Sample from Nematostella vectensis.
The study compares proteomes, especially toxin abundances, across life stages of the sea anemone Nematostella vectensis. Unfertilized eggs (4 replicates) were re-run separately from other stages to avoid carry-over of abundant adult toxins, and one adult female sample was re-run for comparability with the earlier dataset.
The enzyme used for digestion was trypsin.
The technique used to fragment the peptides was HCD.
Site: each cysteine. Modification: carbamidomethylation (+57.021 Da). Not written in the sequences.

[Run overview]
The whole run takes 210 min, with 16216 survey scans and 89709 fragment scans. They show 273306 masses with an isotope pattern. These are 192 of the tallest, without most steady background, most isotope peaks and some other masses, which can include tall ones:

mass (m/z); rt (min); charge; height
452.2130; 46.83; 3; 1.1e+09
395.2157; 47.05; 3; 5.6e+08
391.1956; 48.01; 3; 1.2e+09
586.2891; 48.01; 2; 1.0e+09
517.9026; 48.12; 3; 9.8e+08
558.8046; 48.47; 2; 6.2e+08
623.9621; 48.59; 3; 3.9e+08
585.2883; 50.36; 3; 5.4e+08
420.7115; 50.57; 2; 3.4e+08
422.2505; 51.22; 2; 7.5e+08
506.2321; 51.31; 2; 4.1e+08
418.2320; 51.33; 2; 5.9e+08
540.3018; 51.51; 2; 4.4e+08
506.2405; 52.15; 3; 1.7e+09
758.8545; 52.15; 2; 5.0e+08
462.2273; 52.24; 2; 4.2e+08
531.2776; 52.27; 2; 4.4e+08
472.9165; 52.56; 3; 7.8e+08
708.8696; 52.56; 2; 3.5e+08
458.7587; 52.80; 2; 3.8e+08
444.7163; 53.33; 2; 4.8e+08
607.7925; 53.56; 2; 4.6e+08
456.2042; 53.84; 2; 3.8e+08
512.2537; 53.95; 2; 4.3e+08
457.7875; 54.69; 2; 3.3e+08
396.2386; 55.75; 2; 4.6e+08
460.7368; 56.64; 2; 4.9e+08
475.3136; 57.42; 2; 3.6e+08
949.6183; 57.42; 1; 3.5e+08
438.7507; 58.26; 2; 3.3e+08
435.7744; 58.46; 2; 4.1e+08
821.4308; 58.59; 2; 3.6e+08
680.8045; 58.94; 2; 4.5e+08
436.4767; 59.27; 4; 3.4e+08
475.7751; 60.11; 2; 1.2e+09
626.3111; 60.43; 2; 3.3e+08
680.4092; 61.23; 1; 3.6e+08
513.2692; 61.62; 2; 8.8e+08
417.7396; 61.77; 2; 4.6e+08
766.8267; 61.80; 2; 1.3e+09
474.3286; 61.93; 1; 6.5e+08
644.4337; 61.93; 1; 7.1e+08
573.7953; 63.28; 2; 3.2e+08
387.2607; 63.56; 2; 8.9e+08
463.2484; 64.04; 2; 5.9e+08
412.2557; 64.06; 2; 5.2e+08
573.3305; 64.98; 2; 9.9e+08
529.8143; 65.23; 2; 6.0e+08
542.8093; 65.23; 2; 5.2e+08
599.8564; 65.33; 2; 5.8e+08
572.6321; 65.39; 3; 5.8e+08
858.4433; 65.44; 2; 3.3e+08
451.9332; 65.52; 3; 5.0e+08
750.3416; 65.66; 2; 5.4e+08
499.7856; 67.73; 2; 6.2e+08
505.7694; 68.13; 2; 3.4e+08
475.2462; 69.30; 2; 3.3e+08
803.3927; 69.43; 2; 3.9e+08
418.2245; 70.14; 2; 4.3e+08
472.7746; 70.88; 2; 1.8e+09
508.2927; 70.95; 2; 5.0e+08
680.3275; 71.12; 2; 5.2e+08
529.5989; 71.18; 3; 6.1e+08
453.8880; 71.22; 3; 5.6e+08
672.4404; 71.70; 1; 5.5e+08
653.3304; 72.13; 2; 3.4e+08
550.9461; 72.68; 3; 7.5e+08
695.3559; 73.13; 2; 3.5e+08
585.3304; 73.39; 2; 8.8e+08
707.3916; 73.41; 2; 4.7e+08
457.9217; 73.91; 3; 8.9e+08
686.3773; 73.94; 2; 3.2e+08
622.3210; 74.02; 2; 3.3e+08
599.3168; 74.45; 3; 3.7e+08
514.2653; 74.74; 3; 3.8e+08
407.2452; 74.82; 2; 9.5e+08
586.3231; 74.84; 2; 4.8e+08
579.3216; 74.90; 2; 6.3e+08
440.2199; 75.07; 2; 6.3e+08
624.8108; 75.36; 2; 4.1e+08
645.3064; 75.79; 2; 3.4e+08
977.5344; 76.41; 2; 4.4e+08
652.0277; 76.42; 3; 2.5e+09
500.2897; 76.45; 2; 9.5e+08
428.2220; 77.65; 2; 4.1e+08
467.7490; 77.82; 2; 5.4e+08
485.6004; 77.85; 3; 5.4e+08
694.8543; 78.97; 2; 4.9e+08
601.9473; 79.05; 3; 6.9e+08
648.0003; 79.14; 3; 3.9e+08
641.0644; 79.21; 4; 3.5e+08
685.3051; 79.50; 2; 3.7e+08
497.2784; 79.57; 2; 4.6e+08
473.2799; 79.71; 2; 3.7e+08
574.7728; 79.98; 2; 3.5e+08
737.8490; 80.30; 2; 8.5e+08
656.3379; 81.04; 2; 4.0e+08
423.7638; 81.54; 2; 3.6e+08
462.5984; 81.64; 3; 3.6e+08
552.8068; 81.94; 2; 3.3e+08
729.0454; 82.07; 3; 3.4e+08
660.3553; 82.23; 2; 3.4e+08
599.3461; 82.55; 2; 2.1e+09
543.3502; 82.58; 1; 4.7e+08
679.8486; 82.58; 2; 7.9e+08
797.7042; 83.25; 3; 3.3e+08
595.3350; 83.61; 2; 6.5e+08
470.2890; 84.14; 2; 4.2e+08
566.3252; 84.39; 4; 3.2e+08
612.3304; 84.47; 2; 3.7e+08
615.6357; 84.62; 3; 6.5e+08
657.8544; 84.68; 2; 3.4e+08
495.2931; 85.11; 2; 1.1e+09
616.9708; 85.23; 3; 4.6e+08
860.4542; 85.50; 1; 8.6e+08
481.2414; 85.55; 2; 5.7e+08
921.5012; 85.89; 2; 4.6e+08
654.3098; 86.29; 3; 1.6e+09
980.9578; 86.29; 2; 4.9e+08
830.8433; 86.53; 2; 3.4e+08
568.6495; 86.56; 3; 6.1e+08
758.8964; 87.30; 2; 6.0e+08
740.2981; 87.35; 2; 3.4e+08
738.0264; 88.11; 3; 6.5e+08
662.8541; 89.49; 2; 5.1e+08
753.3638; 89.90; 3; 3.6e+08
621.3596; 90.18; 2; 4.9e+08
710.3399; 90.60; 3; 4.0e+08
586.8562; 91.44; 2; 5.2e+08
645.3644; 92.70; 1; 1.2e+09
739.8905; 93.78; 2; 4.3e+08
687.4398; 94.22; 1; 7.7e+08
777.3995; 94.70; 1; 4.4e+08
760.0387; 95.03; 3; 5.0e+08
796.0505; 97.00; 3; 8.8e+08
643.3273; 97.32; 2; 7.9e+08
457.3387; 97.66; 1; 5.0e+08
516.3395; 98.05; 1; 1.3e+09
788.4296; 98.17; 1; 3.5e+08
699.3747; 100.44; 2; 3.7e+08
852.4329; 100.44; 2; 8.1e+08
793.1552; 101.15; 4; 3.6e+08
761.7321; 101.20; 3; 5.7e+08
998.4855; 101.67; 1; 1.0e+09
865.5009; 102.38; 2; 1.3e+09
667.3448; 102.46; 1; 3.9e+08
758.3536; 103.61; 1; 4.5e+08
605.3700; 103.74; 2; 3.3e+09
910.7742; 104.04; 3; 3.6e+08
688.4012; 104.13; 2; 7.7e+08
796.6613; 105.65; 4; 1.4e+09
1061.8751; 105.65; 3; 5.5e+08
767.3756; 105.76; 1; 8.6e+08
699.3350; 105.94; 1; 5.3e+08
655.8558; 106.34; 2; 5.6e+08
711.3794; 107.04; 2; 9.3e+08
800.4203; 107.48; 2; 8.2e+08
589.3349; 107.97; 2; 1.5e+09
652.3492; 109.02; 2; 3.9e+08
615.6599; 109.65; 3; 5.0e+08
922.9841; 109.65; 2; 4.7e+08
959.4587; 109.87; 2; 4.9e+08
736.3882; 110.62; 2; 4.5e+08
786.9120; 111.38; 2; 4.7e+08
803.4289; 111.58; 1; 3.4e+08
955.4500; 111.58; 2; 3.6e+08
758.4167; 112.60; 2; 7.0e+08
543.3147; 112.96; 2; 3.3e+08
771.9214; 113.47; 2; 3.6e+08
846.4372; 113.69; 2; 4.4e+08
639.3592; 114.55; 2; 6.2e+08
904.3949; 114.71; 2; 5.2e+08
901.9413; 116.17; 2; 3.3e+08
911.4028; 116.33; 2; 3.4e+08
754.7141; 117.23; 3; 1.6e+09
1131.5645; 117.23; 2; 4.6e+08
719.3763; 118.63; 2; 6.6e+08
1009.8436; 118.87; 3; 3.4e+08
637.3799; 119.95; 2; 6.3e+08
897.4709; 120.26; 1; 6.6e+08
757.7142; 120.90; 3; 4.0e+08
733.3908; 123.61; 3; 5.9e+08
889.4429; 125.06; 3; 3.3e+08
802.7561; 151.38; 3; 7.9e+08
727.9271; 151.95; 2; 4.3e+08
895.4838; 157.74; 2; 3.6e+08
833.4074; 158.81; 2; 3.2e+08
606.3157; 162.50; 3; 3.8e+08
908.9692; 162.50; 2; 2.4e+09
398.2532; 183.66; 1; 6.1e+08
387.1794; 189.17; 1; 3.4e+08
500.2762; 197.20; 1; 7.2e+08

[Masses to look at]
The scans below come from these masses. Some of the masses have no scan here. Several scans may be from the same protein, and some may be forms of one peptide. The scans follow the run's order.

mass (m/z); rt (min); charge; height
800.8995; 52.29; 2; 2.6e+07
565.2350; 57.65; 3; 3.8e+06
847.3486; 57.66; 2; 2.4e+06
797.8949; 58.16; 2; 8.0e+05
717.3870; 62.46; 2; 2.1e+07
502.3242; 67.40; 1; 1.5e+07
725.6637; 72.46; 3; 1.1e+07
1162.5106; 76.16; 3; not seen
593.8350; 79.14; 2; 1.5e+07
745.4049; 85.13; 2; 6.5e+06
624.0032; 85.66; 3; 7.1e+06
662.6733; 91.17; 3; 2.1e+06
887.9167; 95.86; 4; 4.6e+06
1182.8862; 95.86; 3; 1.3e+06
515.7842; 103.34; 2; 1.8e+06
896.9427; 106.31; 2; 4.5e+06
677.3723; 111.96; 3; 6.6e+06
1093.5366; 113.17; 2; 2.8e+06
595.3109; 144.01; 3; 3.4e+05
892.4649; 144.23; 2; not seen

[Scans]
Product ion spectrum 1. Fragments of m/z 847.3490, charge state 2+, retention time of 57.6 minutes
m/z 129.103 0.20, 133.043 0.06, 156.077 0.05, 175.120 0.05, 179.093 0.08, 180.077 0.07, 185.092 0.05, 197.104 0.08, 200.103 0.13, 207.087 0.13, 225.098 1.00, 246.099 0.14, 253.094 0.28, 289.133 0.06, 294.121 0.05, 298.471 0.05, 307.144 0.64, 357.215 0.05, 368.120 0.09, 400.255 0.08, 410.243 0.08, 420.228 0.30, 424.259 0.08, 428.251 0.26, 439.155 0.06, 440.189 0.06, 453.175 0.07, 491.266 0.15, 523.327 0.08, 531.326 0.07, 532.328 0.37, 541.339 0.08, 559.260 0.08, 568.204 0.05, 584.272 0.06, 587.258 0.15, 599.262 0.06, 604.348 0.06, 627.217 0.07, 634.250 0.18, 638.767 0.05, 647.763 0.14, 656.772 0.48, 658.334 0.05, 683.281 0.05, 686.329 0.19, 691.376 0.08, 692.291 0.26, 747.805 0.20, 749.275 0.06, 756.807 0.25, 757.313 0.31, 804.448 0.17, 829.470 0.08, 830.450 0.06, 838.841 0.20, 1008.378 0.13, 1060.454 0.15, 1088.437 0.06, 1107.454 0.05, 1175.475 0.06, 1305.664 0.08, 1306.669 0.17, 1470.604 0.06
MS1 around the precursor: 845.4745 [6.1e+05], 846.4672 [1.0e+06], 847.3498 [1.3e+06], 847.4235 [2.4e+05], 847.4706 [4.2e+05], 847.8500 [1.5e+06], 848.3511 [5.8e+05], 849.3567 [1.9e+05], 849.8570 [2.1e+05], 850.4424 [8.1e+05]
What each peak is: {"634.250": "y5+", "749.275": "y6+", "1008.378": "y8+", "1107.454": "y9+", "225.098": "b2+", "440.189": "b4+", "587.258": "b5+", "686.329": "b6+", "1060.454": "b9+", "599.262": "b10++", "656.772": "b11++", "692.291": "b12++", "756.807": "b13++", "207.087": "b2-H2O+", "294.121": "b3-H2O+", "647.763": "b11-H2O++", "683.281": "b12-H2O++", "747.805": "b13-H2O++", "197.104": "a2+", "559.260": "a5+", "658.334": "a6+", "838.841": "p-NH3++", "253.094": "internal DH", "368.120": "internal DHD", "439.155": "internal DHDA", "453.175": "internal HDAE", "133.043": "immonium C(cam)", "757.313": "b13++ isotope"}
Proposed sequence: HSSQFVCVDHDAEY
ID confidence: secure, 99%

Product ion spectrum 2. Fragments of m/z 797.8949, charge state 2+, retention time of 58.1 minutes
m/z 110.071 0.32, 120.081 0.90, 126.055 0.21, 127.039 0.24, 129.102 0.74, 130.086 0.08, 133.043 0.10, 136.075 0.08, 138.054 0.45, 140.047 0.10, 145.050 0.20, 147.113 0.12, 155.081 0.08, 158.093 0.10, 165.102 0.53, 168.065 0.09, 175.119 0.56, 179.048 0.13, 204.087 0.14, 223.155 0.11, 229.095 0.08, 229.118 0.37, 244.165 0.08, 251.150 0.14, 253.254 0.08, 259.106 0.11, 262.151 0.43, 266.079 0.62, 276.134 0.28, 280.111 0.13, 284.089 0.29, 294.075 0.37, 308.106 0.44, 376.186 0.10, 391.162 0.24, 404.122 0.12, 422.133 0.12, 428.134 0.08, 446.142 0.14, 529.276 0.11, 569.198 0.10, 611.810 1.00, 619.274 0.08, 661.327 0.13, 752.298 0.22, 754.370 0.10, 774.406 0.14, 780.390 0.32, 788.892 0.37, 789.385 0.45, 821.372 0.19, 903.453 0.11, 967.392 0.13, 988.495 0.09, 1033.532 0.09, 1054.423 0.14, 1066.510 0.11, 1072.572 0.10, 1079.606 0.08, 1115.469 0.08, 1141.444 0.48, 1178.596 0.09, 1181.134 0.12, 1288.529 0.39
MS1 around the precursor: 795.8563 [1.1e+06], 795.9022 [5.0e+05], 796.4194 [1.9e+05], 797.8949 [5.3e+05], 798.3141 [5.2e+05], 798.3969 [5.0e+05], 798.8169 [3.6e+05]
What each peak is: {"175.119": "y1+", "661.327": "y6+", "774.406": "y7+", "903.453": "y8+", "1066.510": "y9+", "611.810": "y10++", "754.370": "y13++", "529.276": "b5+", "821.372": "b7+", "1033.532": "b9+", "158.093": "y1-NH3+", "788.892": "p-H2O++", "789.385": "p-NH3++", "136.075": "immonium Y"}
Proposed sequence: SGIDRYEIVSGNER
ID confidence: secure, 99%

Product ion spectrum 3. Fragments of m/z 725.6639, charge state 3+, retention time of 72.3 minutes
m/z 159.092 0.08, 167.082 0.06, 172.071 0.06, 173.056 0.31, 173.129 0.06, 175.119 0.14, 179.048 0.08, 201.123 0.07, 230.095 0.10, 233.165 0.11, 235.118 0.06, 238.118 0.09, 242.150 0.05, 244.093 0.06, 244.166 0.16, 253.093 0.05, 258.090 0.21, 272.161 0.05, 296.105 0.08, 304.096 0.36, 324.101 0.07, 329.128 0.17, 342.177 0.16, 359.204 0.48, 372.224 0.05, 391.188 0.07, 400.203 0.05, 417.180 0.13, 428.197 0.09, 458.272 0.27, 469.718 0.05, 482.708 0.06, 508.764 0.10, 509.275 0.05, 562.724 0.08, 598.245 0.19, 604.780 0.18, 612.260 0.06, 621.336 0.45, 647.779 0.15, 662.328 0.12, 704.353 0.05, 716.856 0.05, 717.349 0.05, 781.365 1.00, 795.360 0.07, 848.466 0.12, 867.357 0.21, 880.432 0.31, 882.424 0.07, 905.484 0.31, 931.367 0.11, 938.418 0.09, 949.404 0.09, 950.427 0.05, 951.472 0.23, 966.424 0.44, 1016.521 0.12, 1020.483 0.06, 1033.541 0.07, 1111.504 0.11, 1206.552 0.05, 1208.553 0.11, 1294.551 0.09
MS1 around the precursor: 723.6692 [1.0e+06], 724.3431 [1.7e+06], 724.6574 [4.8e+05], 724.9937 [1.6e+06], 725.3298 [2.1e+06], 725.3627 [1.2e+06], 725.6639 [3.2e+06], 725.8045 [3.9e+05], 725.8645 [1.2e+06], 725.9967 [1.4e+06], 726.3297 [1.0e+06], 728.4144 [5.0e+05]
What each peak is: {"175.119": "y1+", "359.204": "y3+", "458.272": "y4+", "621.336": "y5+", "781.365": "y6+", "391.188": "y6++", "880.432": "y7+", "951.472": "y8+", "1111.504": "y9+", "1208.553": "y10+", "604.780": "y10++", "172.071": "b2+", "867.357": "b8+", "966.424": "b9+", "612.260": "b11++", "1294.551": "b12+", "647.779": "b12++", "342.177": "y3-NH3+", "598.245": "b6-NH3+", "949.404": "b9-NH3+", "173.129": "internal SL-CO", "201.123": "internal SL", "230.095": "internal PC-CO", "242.150": "internal LQ", "244.093": "internal QD", "253.093": "internal DH", "258.090": "internal PC", "296.105": "internal CY-CO", "324.101": "internal CY", "329.128": "internal PCA", "428.197": "internal VPCA"}
Proposed sequence: GNSLQDHDVPCAVCYVPSR as its M+1 isotope
ID confidence: secure, 99%

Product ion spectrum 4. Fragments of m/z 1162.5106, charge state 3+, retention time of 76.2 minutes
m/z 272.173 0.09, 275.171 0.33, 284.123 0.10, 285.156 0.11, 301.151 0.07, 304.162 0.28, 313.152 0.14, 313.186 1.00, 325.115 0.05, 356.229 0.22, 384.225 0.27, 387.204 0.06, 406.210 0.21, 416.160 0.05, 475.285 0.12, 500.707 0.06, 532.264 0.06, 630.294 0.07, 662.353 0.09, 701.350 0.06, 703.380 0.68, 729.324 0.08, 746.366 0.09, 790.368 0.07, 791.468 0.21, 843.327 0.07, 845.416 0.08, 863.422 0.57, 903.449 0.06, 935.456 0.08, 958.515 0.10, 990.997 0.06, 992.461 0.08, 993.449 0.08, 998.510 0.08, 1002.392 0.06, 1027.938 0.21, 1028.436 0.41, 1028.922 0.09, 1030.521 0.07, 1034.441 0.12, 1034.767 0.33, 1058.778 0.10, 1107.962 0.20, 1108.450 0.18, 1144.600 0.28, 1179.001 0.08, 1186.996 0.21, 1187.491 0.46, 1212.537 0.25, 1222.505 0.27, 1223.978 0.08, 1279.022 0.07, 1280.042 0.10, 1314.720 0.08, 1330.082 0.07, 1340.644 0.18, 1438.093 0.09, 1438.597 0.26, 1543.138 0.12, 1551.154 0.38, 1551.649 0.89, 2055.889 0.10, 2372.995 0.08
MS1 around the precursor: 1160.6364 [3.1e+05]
What each peak is: {"275.171": "y3+", "406.210": "y4+", "703.380": "y7+", "992.461": "y9+", "1212.537": "y11+", "1340.644": "y12+", "1027.938": "y18++", "1107.962": "y19++", "2372.995": "y21+", "1186.996": "y21++", "1222.505": "y22++", "1438.093": "y26++", "1551.154": "y28++", "313.186": "b3+", "384.225": "b4+", "356.229": "a4+", "284.123": "internal PEG", "285.156": "internal VNA", "301.151": "internal DKG", "416.160": "internal GTCP", "1028.436": "y18++ isotope", "1187.491": "y21++ isotope", "1438.597": "y26++ isotope", "1551.649": "y28++ isotope"}
Proposed sequence: VVNAPEGCTLAGTCPNNCNDKGYCEPSLMAGK as its M+1 isotope
ID confidence: probable, 90%

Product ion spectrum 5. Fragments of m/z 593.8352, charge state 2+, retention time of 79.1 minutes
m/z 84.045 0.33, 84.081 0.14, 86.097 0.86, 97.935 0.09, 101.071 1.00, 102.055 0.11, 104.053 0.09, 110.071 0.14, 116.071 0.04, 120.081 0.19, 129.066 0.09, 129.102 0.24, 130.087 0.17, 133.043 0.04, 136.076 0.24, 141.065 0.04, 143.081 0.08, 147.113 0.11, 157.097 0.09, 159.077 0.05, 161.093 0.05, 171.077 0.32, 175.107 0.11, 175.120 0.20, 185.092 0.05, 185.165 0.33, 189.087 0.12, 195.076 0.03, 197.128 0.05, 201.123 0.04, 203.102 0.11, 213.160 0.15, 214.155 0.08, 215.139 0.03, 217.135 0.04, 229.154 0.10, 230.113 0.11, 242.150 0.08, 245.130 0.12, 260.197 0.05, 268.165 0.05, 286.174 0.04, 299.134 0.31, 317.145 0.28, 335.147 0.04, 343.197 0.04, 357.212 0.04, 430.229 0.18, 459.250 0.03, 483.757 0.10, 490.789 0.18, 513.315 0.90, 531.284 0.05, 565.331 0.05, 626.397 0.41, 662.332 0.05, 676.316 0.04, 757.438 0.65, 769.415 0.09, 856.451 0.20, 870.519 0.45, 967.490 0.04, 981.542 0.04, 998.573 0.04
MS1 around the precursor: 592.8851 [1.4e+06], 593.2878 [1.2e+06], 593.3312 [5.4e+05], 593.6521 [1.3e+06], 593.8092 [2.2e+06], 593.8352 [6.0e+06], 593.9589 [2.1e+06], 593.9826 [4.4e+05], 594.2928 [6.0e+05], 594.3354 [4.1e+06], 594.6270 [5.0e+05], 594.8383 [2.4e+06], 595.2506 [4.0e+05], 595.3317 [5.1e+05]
What each peak is: {"175.120": "y1+", "513.315": "y5+", "626.397": "y6+", "757.438": "y7+", "870.519": "y8+", "998.573": "y9+", "189.087": "b2+", "317.145": "b3+", "430.229": "b4+", "981.542": "y9-NH3+", "171.077": "b2-H2O+", "299.134": "b3-H2O+", "161.093": "a2+", "214.155": "internal QL-CO", "217.135": "internal LM-CO", "230.113": "internal TQ", "242.150": "internal QL", "245.130": "internal LM", "268.165": "internal PAV", "343.197": "internal TQL", "84.045": "immonium Q-NH3", "86.097": "immonium L/I", "101.071": "immonium Q", "104.053": "immonium M"}
Proposed sequence: STQLMIPAVAR
ID confidence: secure, 99%

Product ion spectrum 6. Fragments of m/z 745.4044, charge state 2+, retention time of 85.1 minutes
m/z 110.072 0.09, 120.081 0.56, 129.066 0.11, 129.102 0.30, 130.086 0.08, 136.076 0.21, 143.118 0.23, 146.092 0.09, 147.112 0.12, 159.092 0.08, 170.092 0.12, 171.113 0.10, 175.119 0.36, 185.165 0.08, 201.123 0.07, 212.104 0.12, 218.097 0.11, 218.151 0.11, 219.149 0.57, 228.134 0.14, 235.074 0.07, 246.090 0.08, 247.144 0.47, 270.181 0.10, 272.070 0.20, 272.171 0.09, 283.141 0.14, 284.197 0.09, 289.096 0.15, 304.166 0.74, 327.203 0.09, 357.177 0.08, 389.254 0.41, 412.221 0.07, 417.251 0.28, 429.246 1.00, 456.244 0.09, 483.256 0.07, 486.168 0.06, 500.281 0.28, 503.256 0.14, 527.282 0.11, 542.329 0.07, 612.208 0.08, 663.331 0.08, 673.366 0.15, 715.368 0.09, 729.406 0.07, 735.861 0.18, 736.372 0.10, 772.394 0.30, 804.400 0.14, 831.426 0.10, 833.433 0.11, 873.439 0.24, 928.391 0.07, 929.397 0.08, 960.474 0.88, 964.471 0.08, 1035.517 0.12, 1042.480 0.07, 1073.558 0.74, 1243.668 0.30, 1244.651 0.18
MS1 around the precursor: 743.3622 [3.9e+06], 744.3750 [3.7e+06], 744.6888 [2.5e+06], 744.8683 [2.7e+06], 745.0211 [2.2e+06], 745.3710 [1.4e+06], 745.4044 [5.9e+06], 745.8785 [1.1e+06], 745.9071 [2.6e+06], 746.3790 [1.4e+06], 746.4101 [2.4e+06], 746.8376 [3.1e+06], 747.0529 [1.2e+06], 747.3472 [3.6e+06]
What each peak is: {"175.119": "y1+", "500.281": "y4+", "715.368": "y6+", "772.394": "y7+", "873.439": "y8+", "960.474": "y9+", "1073.558": "y10+", "1243.668": "y12+", "247.144": "b2+", "304.166": "b3+", "417.251": "b4+", "483.256": "y4-NH3+", "219.149": "a2+", "389.254": "a4+", "143.118": "internal GI-CO", "171.113": "internal GI", "201.123": "internal IS", "270.181": "internal VGI", "284.197": "internal GII", "120.081": "immonium F"}
Proposed sequence: FVGIISTGSQPLDR
ID confidence: secure, 99%

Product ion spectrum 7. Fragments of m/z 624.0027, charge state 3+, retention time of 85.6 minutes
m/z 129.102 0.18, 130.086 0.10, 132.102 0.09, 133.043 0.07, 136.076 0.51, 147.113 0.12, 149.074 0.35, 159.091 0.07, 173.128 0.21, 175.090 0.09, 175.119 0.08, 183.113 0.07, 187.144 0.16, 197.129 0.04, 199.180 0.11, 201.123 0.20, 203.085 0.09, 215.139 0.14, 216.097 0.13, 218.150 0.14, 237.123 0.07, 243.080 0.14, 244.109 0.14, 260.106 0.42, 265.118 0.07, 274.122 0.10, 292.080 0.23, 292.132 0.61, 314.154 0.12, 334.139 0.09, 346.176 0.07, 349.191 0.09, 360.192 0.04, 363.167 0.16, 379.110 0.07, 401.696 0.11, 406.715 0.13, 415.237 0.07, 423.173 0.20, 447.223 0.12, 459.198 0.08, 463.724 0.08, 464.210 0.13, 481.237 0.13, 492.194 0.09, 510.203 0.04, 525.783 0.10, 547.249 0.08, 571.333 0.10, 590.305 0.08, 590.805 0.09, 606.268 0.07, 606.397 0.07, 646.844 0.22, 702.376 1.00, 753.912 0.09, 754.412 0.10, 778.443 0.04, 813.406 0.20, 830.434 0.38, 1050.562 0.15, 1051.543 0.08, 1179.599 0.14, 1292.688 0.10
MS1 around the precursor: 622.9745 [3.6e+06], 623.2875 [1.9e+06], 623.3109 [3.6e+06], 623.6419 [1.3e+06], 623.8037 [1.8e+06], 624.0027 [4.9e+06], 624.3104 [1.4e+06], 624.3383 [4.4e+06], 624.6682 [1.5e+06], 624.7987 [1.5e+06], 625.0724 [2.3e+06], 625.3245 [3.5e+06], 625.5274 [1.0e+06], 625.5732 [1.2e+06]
What each peak is: {"147.113": "y1+", "218.150": "y2+", "606.397": "y5+", "778.443": "y7+", "1050.562": "y10+", "525.783": "y10++", "1179.599": "y11+", "590.305": "y11++", "1292.688": "y12+", "646.844": "y12++", "753.912": "y14++", "201.123": "b2+", "129.102": "y1-H2O+", "130.086": "y1-NH3+", "183.113": "b2-H2O+", "346.176": "b3-H2O+", "447.223": "b4-H2O+", "173.128": "a2+", "136.076": "immonium Y", "590.805": "y11++ isotope", "754.412": "y14++ isotope"}
Proposed sequence: LSYTIIEGNTGDKFLAK
ID confidence: secure, 99%

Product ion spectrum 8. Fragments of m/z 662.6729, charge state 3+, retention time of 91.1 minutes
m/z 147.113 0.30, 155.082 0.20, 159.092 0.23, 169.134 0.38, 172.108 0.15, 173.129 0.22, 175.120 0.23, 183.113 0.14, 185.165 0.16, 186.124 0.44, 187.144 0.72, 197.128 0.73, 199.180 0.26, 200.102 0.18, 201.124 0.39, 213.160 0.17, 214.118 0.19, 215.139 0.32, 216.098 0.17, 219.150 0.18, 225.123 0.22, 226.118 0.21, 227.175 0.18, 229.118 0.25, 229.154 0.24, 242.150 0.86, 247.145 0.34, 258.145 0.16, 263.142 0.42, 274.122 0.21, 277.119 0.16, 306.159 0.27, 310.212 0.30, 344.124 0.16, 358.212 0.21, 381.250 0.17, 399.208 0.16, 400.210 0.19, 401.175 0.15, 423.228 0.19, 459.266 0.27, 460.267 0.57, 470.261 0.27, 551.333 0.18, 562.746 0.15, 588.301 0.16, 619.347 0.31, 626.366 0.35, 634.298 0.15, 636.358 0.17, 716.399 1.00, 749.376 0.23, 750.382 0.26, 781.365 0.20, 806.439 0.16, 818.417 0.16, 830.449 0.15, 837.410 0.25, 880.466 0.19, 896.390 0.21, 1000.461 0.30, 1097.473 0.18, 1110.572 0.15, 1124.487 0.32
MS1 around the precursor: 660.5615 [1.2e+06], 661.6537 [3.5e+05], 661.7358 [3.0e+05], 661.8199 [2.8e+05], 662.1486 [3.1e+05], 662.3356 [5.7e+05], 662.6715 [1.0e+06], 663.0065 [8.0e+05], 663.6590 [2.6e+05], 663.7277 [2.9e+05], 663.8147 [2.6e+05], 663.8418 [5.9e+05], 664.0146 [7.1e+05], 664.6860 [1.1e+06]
What each peak is: {"147.113": "y1+", "423.228": "y3+", "619.347": "y5+", "716.399": "y6+", "830.449": "y7+", "242.150": "b2+", "470.261": "b4+", "258.145": "y2-H2O+", "749.376": "y13-H2O++", "225.123": "b2-NH3+"}
Proposed sequence: IQIDIQDTNNNPPVFEK as its M+1 isotope
ID confidence: probable, 90%

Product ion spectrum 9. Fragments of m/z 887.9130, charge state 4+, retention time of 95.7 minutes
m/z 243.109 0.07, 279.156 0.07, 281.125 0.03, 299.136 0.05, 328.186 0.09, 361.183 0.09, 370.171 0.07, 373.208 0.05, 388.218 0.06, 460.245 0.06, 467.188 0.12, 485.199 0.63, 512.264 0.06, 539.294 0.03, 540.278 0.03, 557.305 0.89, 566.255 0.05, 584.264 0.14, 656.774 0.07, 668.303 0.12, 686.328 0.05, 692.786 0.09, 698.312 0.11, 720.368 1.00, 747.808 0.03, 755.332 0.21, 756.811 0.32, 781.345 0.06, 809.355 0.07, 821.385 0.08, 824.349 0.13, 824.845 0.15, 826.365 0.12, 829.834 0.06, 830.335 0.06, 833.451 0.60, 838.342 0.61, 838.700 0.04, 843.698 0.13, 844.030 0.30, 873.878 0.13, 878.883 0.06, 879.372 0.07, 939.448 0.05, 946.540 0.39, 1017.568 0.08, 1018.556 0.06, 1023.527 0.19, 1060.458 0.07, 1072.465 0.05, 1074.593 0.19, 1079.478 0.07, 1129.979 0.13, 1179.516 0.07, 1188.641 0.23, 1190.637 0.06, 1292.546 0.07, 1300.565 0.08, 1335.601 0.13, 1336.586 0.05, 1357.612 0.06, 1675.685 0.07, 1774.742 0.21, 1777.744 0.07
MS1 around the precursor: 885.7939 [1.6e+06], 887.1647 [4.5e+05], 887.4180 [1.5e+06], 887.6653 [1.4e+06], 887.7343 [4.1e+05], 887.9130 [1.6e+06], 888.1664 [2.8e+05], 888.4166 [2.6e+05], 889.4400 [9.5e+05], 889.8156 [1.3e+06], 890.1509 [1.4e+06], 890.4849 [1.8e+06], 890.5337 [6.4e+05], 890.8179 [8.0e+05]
What each peak is: {"361.183": "y3+", "460.245": "y4+", "557.305": "y5+", "279.156": "y5++", "720.368": "y6+", "833.451": "y7+", "946.540": "y8+", "1017.568": "y9+", "1074.593": "y10+", "1188.641": "y11+", "686.328": "b6+", "1060.458": "b9+", "656.774": "b11++", "756.811": "b13++", "1675.685": "b14+", "838.342": "b14++", "1774.742": "b15+", "1072.465": "b20++", "1129.979": "b21++", "1179.516": "b22++", "843.698": "b24+++", "1300.565": "b25++", "539.294": "y5-H2O+", "540.278": "y5-NH3+", "747.808": "b13-H2O++", "829.834": "b14-NH3++", "878.883": "b15-H2O++", "879.372": "b15-NH3++", "243.109": "internal NGA", "299.136": "internal PGSG", "370.171": "internal PGSGA", "467.188": "internal VDHD", "485.199": "internal PGSGAD", "830.335": "b14-NH3++ isotope", "844.030": "b24+++ isotope"}
Proposed sequence: HSSQFVCVDHDAEYVPGSGADVNGALLYPVEGR as its M+3 isotope
ID confidence: probable, 95%
Next best: HSSQFVCVDHDAEYVPGSGADVN[Deamidated]GALLYPVEGR as its M+2 isotope [outside chance, 5%]
The 1 Da shift has two readings: isotope or deamidation.

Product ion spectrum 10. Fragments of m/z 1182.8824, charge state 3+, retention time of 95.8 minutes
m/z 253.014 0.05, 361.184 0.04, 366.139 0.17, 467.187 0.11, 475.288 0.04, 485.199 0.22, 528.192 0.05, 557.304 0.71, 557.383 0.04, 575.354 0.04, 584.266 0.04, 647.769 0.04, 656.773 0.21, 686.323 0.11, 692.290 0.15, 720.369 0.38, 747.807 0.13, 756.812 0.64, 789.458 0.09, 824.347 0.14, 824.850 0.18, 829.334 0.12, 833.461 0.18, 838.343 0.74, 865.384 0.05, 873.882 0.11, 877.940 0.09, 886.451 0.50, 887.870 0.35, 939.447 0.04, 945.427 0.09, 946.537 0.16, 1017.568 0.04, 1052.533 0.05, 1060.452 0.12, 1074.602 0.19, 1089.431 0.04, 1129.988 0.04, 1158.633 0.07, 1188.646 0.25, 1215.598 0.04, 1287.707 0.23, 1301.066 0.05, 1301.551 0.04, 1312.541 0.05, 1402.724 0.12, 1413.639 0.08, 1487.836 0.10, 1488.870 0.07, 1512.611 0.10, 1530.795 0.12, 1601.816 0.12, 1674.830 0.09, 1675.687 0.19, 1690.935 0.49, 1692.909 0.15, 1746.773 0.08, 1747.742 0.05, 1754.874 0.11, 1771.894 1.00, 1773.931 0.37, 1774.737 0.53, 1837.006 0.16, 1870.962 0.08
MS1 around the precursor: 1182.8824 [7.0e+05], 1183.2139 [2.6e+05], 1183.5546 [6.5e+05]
What each peak is: {"361.184": "y3+", "557.304": "y5+", "720.369": "y6+", "833.461": "y7+", "946.537": "y8+", "1017.568": "y9+", "1074.602": "y10+", "1188.646": "y11+", "1287.707": "y12+", "1402.724": "y13+", "1530.795": "y15+", "1674.830": "y17+", "1771.894": "y18+", "886.451": "y18++", "1870.962": "y19+", "686.323": "b6+", "945.427": "b8+", "1060.452": "b9+", "1312.541": "b11+", "656.773": "b11++", "692.290": "b12++", "1512.611": "b13+", "756.812": "b13++", "1675.687": "b14+", "838.343": "b14++", "1774.737": "b15+", "887.870": "b15++", "1129.988": "b21++", "1413.639": "b27++", "1754.874": "y18-NH3+", "877.940": "y18-NH3++", "829.334": "b7-NH3+", "647.769": "b11-H2O++", "747.807": "b13-H2O++", "467.187": "internal VDHD", "485.199": "internal PGSGAD"}
Proposed sequence: HSSQFVCVDHDAEYVPGSGADVNGALLYPVEGR as its M+1 isotope
ID confidence: secure, 99%

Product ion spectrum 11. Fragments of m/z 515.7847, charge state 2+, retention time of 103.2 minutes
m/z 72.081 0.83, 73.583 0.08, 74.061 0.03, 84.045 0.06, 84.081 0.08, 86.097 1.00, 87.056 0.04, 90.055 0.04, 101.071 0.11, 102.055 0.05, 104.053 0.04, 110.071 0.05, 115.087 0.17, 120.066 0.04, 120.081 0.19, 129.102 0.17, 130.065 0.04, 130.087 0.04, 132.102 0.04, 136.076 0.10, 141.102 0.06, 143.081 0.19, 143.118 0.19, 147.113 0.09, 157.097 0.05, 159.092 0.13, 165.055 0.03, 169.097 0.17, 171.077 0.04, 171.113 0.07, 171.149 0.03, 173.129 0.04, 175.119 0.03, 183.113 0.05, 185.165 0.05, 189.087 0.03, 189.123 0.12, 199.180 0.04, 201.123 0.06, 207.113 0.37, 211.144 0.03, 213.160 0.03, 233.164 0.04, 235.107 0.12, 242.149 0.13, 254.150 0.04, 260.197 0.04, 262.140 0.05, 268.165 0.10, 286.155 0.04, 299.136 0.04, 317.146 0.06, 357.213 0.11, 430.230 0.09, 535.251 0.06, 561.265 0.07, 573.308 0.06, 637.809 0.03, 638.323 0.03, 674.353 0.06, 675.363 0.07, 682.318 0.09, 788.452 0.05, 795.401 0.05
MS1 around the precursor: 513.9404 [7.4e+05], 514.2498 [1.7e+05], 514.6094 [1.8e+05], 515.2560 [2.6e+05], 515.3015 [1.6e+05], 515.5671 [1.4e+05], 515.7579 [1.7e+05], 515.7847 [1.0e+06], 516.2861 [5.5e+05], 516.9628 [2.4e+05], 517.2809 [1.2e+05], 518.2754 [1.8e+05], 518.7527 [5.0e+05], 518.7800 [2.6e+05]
Against scan 5, the neutral mass is about 156.10 Da lighter. Shared peaks include scan 5's b2+, b3+ and b4+. Shifted by that mass: that scan's y5+ to 357.213 (y4+ here).
What each peak is: {"90.055": "y1+", "189.123": "y2+", "357.213": "y4+", "189.087": "b2+", "317.146": "b3+", "430.230": "b4+", "561.265": "b5+", "674.353": "b6+", "171.113": "y2-H2O+", "242.149": "y3-H2O+", "171.077": "b2-H2O+", "299.136": "b3-H2O+", "268.165": "internal PAV", "72.081": "immonium V", "74.061": "immonium T", "84.045": "immonium Q-NH3", "86.097": "immonium L/I", "101.071": "immonium Q", "104.053": "immonium M"}
Proposed sequence: STQLMIPAVA
ID confidence: probable, 90%

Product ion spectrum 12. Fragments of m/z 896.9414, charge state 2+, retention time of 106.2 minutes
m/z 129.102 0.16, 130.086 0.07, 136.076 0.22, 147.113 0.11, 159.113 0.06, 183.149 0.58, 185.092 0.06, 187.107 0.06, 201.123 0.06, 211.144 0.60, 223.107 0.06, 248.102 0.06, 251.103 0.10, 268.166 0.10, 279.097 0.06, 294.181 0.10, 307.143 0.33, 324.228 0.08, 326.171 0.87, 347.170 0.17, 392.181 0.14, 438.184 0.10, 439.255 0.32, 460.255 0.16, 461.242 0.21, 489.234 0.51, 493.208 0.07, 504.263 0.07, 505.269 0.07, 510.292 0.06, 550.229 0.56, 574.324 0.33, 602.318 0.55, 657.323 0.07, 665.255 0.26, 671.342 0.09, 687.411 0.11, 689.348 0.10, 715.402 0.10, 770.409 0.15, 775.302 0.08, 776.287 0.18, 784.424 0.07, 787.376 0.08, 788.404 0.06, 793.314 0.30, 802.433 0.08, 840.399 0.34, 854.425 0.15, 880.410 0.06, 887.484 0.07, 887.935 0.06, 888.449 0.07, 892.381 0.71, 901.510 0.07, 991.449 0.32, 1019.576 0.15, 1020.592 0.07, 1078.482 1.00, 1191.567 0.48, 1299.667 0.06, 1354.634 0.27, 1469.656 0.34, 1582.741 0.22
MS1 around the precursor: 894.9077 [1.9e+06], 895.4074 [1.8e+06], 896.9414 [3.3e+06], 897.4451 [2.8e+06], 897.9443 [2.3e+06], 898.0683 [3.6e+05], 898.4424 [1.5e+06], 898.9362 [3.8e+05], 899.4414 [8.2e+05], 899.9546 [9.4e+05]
What each peak is: {"147.113": "y1+", "307.143": "y2+", "493.208": "y4+", "550.229": "y5+", "665.255": "y6+", "793.314": "y7+", "892.381": "y8+", "991.449": "y9+", "1078.482": "y10+", "1191.567": "y11+", "1354.634": "y12+", "1469.656": "y13+", "1582.741": "y14+", "840.399": "y15++", "211.144": "b2+", "324.228": "b3+", "439.255": "b4+", "602.318": "b5+", "715.402": "b6+", "802.433": "b7+", "901.510": "b8+", "129.102": "y1-H2O+", "130.086": "y1-NH3+", "775.302": "y7-H2O+", "776.287": "y7-NH3+", "438.184": "y8-NH3++", "784.424": "b7-H2O+", "183.149": "a2+", "574.324": "a5+", "687.411": "a6+", "887.935": "p-H2O++", "159.113": "internal SV-CO", "187.107": "internal SV", "201.123": "internal LS", "251.103": "internal DY-CO", "279.097": "internal DY", "326.171": "internal PLD", "392.181": "internal LDY", "489.234": "internal PLDY", "505.269": "internal LDYL", "689.348": "internal PLDYLS", "136.076": "immonium Y"}
Proposed sequence: IPLDYLSVVQDGGECK
ID confidence: secure, 99%

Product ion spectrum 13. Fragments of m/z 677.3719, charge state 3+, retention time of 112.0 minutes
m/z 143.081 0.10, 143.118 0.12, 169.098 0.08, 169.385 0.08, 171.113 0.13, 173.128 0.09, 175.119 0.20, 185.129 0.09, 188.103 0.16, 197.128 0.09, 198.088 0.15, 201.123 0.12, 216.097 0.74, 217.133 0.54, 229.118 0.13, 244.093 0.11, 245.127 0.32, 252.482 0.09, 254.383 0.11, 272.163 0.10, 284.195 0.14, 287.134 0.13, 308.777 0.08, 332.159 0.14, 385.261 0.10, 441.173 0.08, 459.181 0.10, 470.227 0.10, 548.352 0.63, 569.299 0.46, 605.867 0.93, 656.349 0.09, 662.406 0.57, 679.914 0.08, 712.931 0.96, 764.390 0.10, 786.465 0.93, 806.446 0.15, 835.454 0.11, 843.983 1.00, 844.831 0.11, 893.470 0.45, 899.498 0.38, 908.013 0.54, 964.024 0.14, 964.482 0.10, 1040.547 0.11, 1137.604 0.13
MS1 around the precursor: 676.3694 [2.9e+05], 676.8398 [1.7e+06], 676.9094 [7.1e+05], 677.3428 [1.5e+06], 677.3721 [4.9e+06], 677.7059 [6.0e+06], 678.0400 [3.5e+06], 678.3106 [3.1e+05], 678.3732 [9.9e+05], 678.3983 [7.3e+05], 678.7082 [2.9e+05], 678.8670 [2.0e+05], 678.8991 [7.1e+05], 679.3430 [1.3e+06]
What each peak is: {"175.119": "y1+", "385.261": "y3+", "548.352": "y10++", "605.867": "y11++", "662.406": "y12++", "712.931": "y13++", "786.465": "y14++", "843.983": "y15++", "908.013": "y16++", "216.097": "b2+", "459.181": "b4+", "835.454": "y15-NH3++", "899.498": "y16-NH3++", "198.088": "b2-H2O+", "441.173": "b4-H2O+", "188.103": "a2+", "185.129": "internal AI", "201.123": "internal ID-CO", "229.118": "internal ID", "244.093": "internal QD", "272.163": "internal ITG"}
Proposed sequence: NTQDFTIDAITGVIRPIR
ID confidence: secure, 99%

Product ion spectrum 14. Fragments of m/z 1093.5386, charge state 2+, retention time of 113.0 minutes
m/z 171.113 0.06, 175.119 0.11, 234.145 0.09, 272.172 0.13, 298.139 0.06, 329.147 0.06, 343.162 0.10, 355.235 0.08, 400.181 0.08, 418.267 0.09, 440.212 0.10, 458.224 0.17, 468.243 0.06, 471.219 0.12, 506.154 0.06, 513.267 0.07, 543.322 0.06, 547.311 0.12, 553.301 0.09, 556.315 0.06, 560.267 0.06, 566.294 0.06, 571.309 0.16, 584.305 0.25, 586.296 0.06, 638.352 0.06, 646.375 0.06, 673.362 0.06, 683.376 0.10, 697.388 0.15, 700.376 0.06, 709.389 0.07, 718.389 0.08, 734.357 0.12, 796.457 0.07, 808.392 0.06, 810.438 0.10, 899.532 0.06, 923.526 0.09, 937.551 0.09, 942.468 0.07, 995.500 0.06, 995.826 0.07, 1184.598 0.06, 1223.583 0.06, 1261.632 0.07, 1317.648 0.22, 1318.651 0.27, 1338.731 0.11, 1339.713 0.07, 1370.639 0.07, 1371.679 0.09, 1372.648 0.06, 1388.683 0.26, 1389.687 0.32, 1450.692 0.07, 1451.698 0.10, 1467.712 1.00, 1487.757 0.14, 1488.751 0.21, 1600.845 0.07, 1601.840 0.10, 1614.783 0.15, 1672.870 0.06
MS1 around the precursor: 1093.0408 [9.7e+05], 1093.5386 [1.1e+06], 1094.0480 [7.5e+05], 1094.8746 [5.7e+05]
What each peak is: {"638.352": "y5+", "709.389": "y6+", "810.438": "y7+", "923.526": "y8+", "1338.731": "y12+"}
Proposed sequence: VDDSGMIESTNILTANTLYK as its M+1 isotope
ID confidence: probable, 90%

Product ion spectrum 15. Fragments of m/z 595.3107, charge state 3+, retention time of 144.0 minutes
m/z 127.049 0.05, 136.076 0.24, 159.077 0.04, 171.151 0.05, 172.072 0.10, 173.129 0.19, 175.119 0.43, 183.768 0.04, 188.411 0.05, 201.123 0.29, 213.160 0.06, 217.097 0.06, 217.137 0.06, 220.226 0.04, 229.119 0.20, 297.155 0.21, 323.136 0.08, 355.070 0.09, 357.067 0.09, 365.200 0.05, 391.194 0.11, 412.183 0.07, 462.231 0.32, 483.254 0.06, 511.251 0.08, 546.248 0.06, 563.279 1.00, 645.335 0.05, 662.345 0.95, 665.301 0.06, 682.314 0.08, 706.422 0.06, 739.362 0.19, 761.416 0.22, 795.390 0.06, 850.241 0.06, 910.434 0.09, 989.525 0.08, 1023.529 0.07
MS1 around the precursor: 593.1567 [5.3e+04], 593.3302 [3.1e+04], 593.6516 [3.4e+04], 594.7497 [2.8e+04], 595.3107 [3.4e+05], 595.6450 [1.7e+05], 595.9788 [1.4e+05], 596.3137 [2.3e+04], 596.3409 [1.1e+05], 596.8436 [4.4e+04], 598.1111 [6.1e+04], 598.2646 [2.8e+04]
What each peak is: {"175.119": "y1+", "391.194": "y3+", "462.231": "y4+", "563.279": "y5+", "662.345": "y6+", "761.416": "y7+", "989.525": "y9+", "172.072": "b2+", "682.314": "b7+", "910.434": "b9+", "546.248": "y5-NH3+", "323.136": "b4-NH3+", "173.129": "internal VT-CO", "201.123": "internal VT", "213.160": "internal VI", "229.119": "internal ID", "297.155": "internal PAQ", "412.183": "internal PAQD", "511.251": "internal PAQDV"}
Proposed sequence: GNPAQDVIDLVVTATDR
ID confidence: secure, 99%

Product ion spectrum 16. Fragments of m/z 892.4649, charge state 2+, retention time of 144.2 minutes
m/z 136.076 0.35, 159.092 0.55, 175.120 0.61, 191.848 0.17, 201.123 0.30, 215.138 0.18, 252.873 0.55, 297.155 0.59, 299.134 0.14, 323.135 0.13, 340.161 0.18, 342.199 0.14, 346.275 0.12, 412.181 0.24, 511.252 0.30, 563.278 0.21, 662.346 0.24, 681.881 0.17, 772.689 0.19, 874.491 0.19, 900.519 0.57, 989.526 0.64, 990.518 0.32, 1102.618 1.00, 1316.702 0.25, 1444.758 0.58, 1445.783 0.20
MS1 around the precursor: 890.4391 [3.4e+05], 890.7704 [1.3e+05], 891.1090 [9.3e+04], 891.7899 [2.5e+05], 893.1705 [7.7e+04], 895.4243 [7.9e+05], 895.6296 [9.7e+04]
Same neutral mass as scan 15, in a different charge state and at about the same time. Shared peaks include scan 15's y1+, y5+, y6+ and y9+.
What each peak is: {"175.120": "y1+", "563.278": "y5+", "662.346": "y6+", "874.491": "y8+", "989.526": "y9+", "1102.618": "y10+", "1316.702": "y12+", "1444.758": "y13+", "340.161": "b4+", "323.135": "b4-NH3+", "201.123": "internal VT", "297.155": "internal PAQ", "412.181": "internal PAQD", "511.252": "internal PAQDV"}
Proposed sequence: GNPAQDVIDLVVTATDR
ID confidence: secure, 99%

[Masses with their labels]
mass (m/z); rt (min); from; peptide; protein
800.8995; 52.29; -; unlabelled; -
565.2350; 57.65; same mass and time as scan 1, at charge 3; HSSQFVCVDHDAEY; Short-chain collagen C4 (A7SVY3)
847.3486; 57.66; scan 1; HSSQFVCVDHDAEY; Short-chain collagen C4 (A7SVY3)
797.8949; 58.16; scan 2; SGIDRYEIVSGNER; Cadherin 3 (A0A4Y6AD02)
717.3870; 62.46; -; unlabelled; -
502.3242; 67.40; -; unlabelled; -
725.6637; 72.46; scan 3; GNSLQDHDVPCAVCYVPSR as its M+1 isotope; Short-chain collagen C4 (A7SVY3)
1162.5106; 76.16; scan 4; VVNAPEGCTLAGTCPNNCNDKGYCEPSLMAGK as its M+1 isotope; Cadherin 3 (A0A4Y6AD02)
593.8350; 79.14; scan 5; STQLMIPAVAR; Short-chain collagen C4 (A7SVY3)
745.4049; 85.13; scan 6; FVGIISTGSQPLDR; Cadherin 3 (A0A4Y6AD02)
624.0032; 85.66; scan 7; LSYTIIEGNTGDKFLAK; Cadherin 3 (A0A4Y6AD02)
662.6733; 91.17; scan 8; IQIDIQDTNNNPPVFEK as its M+1 isotope; Cadherin 3 (A0A4Y6AD02)
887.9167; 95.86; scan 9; HSSQFVCVDHDAEYVPGSGADVNGALLYPVEGR as its M+3 isotope; Short-chain collagen C4 (A7SVY3)
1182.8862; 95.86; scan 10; HSSQFVCVDHDAEYVPGSGADVNGALLYPVEGR as its M+1 isotope; Short-chain collagen C4 (A7SVY3)
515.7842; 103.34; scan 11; STQLMIPAVA; Short-chain collagen C4 (A7SVY3)
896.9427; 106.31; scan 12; IPLDYLSVVQDGGECK; Cadherin 3 (A0A4Y6AD02)
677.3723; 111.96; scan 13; NTQDFTIDAITGVIRPIR; Cadherin 3 (A0A4Y6AD02)
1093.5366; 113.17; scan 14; VDDSGMIESTNILTANTLYK as its M+1 isotope; Cadherin 3 (A0A4Y6AD02)
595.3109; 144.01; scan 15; GNPAQDVIDLVVTATDR; Cadherin 3 (A0A4Y6AD02)
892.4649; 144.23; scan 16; GNPAQDVIDLVVTATDR; Cadherin 3 (A0A4Y6AD02)

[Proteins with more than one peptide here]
- Scans 1, 3, 5, 9, 10 and 11: 5 peptides of Short-chain collagen C4 (NEMVEDRAFT_v1g134593, A7SVY3). These scans cover residues 21-50 and 72-104 of its 126 residues.
- Scans 2, 4, 6, 7, 8, 12, 13, 14, 15 and 16: 9 peptides of Cadherin 3 (A0A4Y6AD02). These scans cover residues 165-178, 230-246, 285-302, 427-443, 825-840, 946-965, 1945-1961, 2818-2831 and 3798-3829 of its 4462 residues.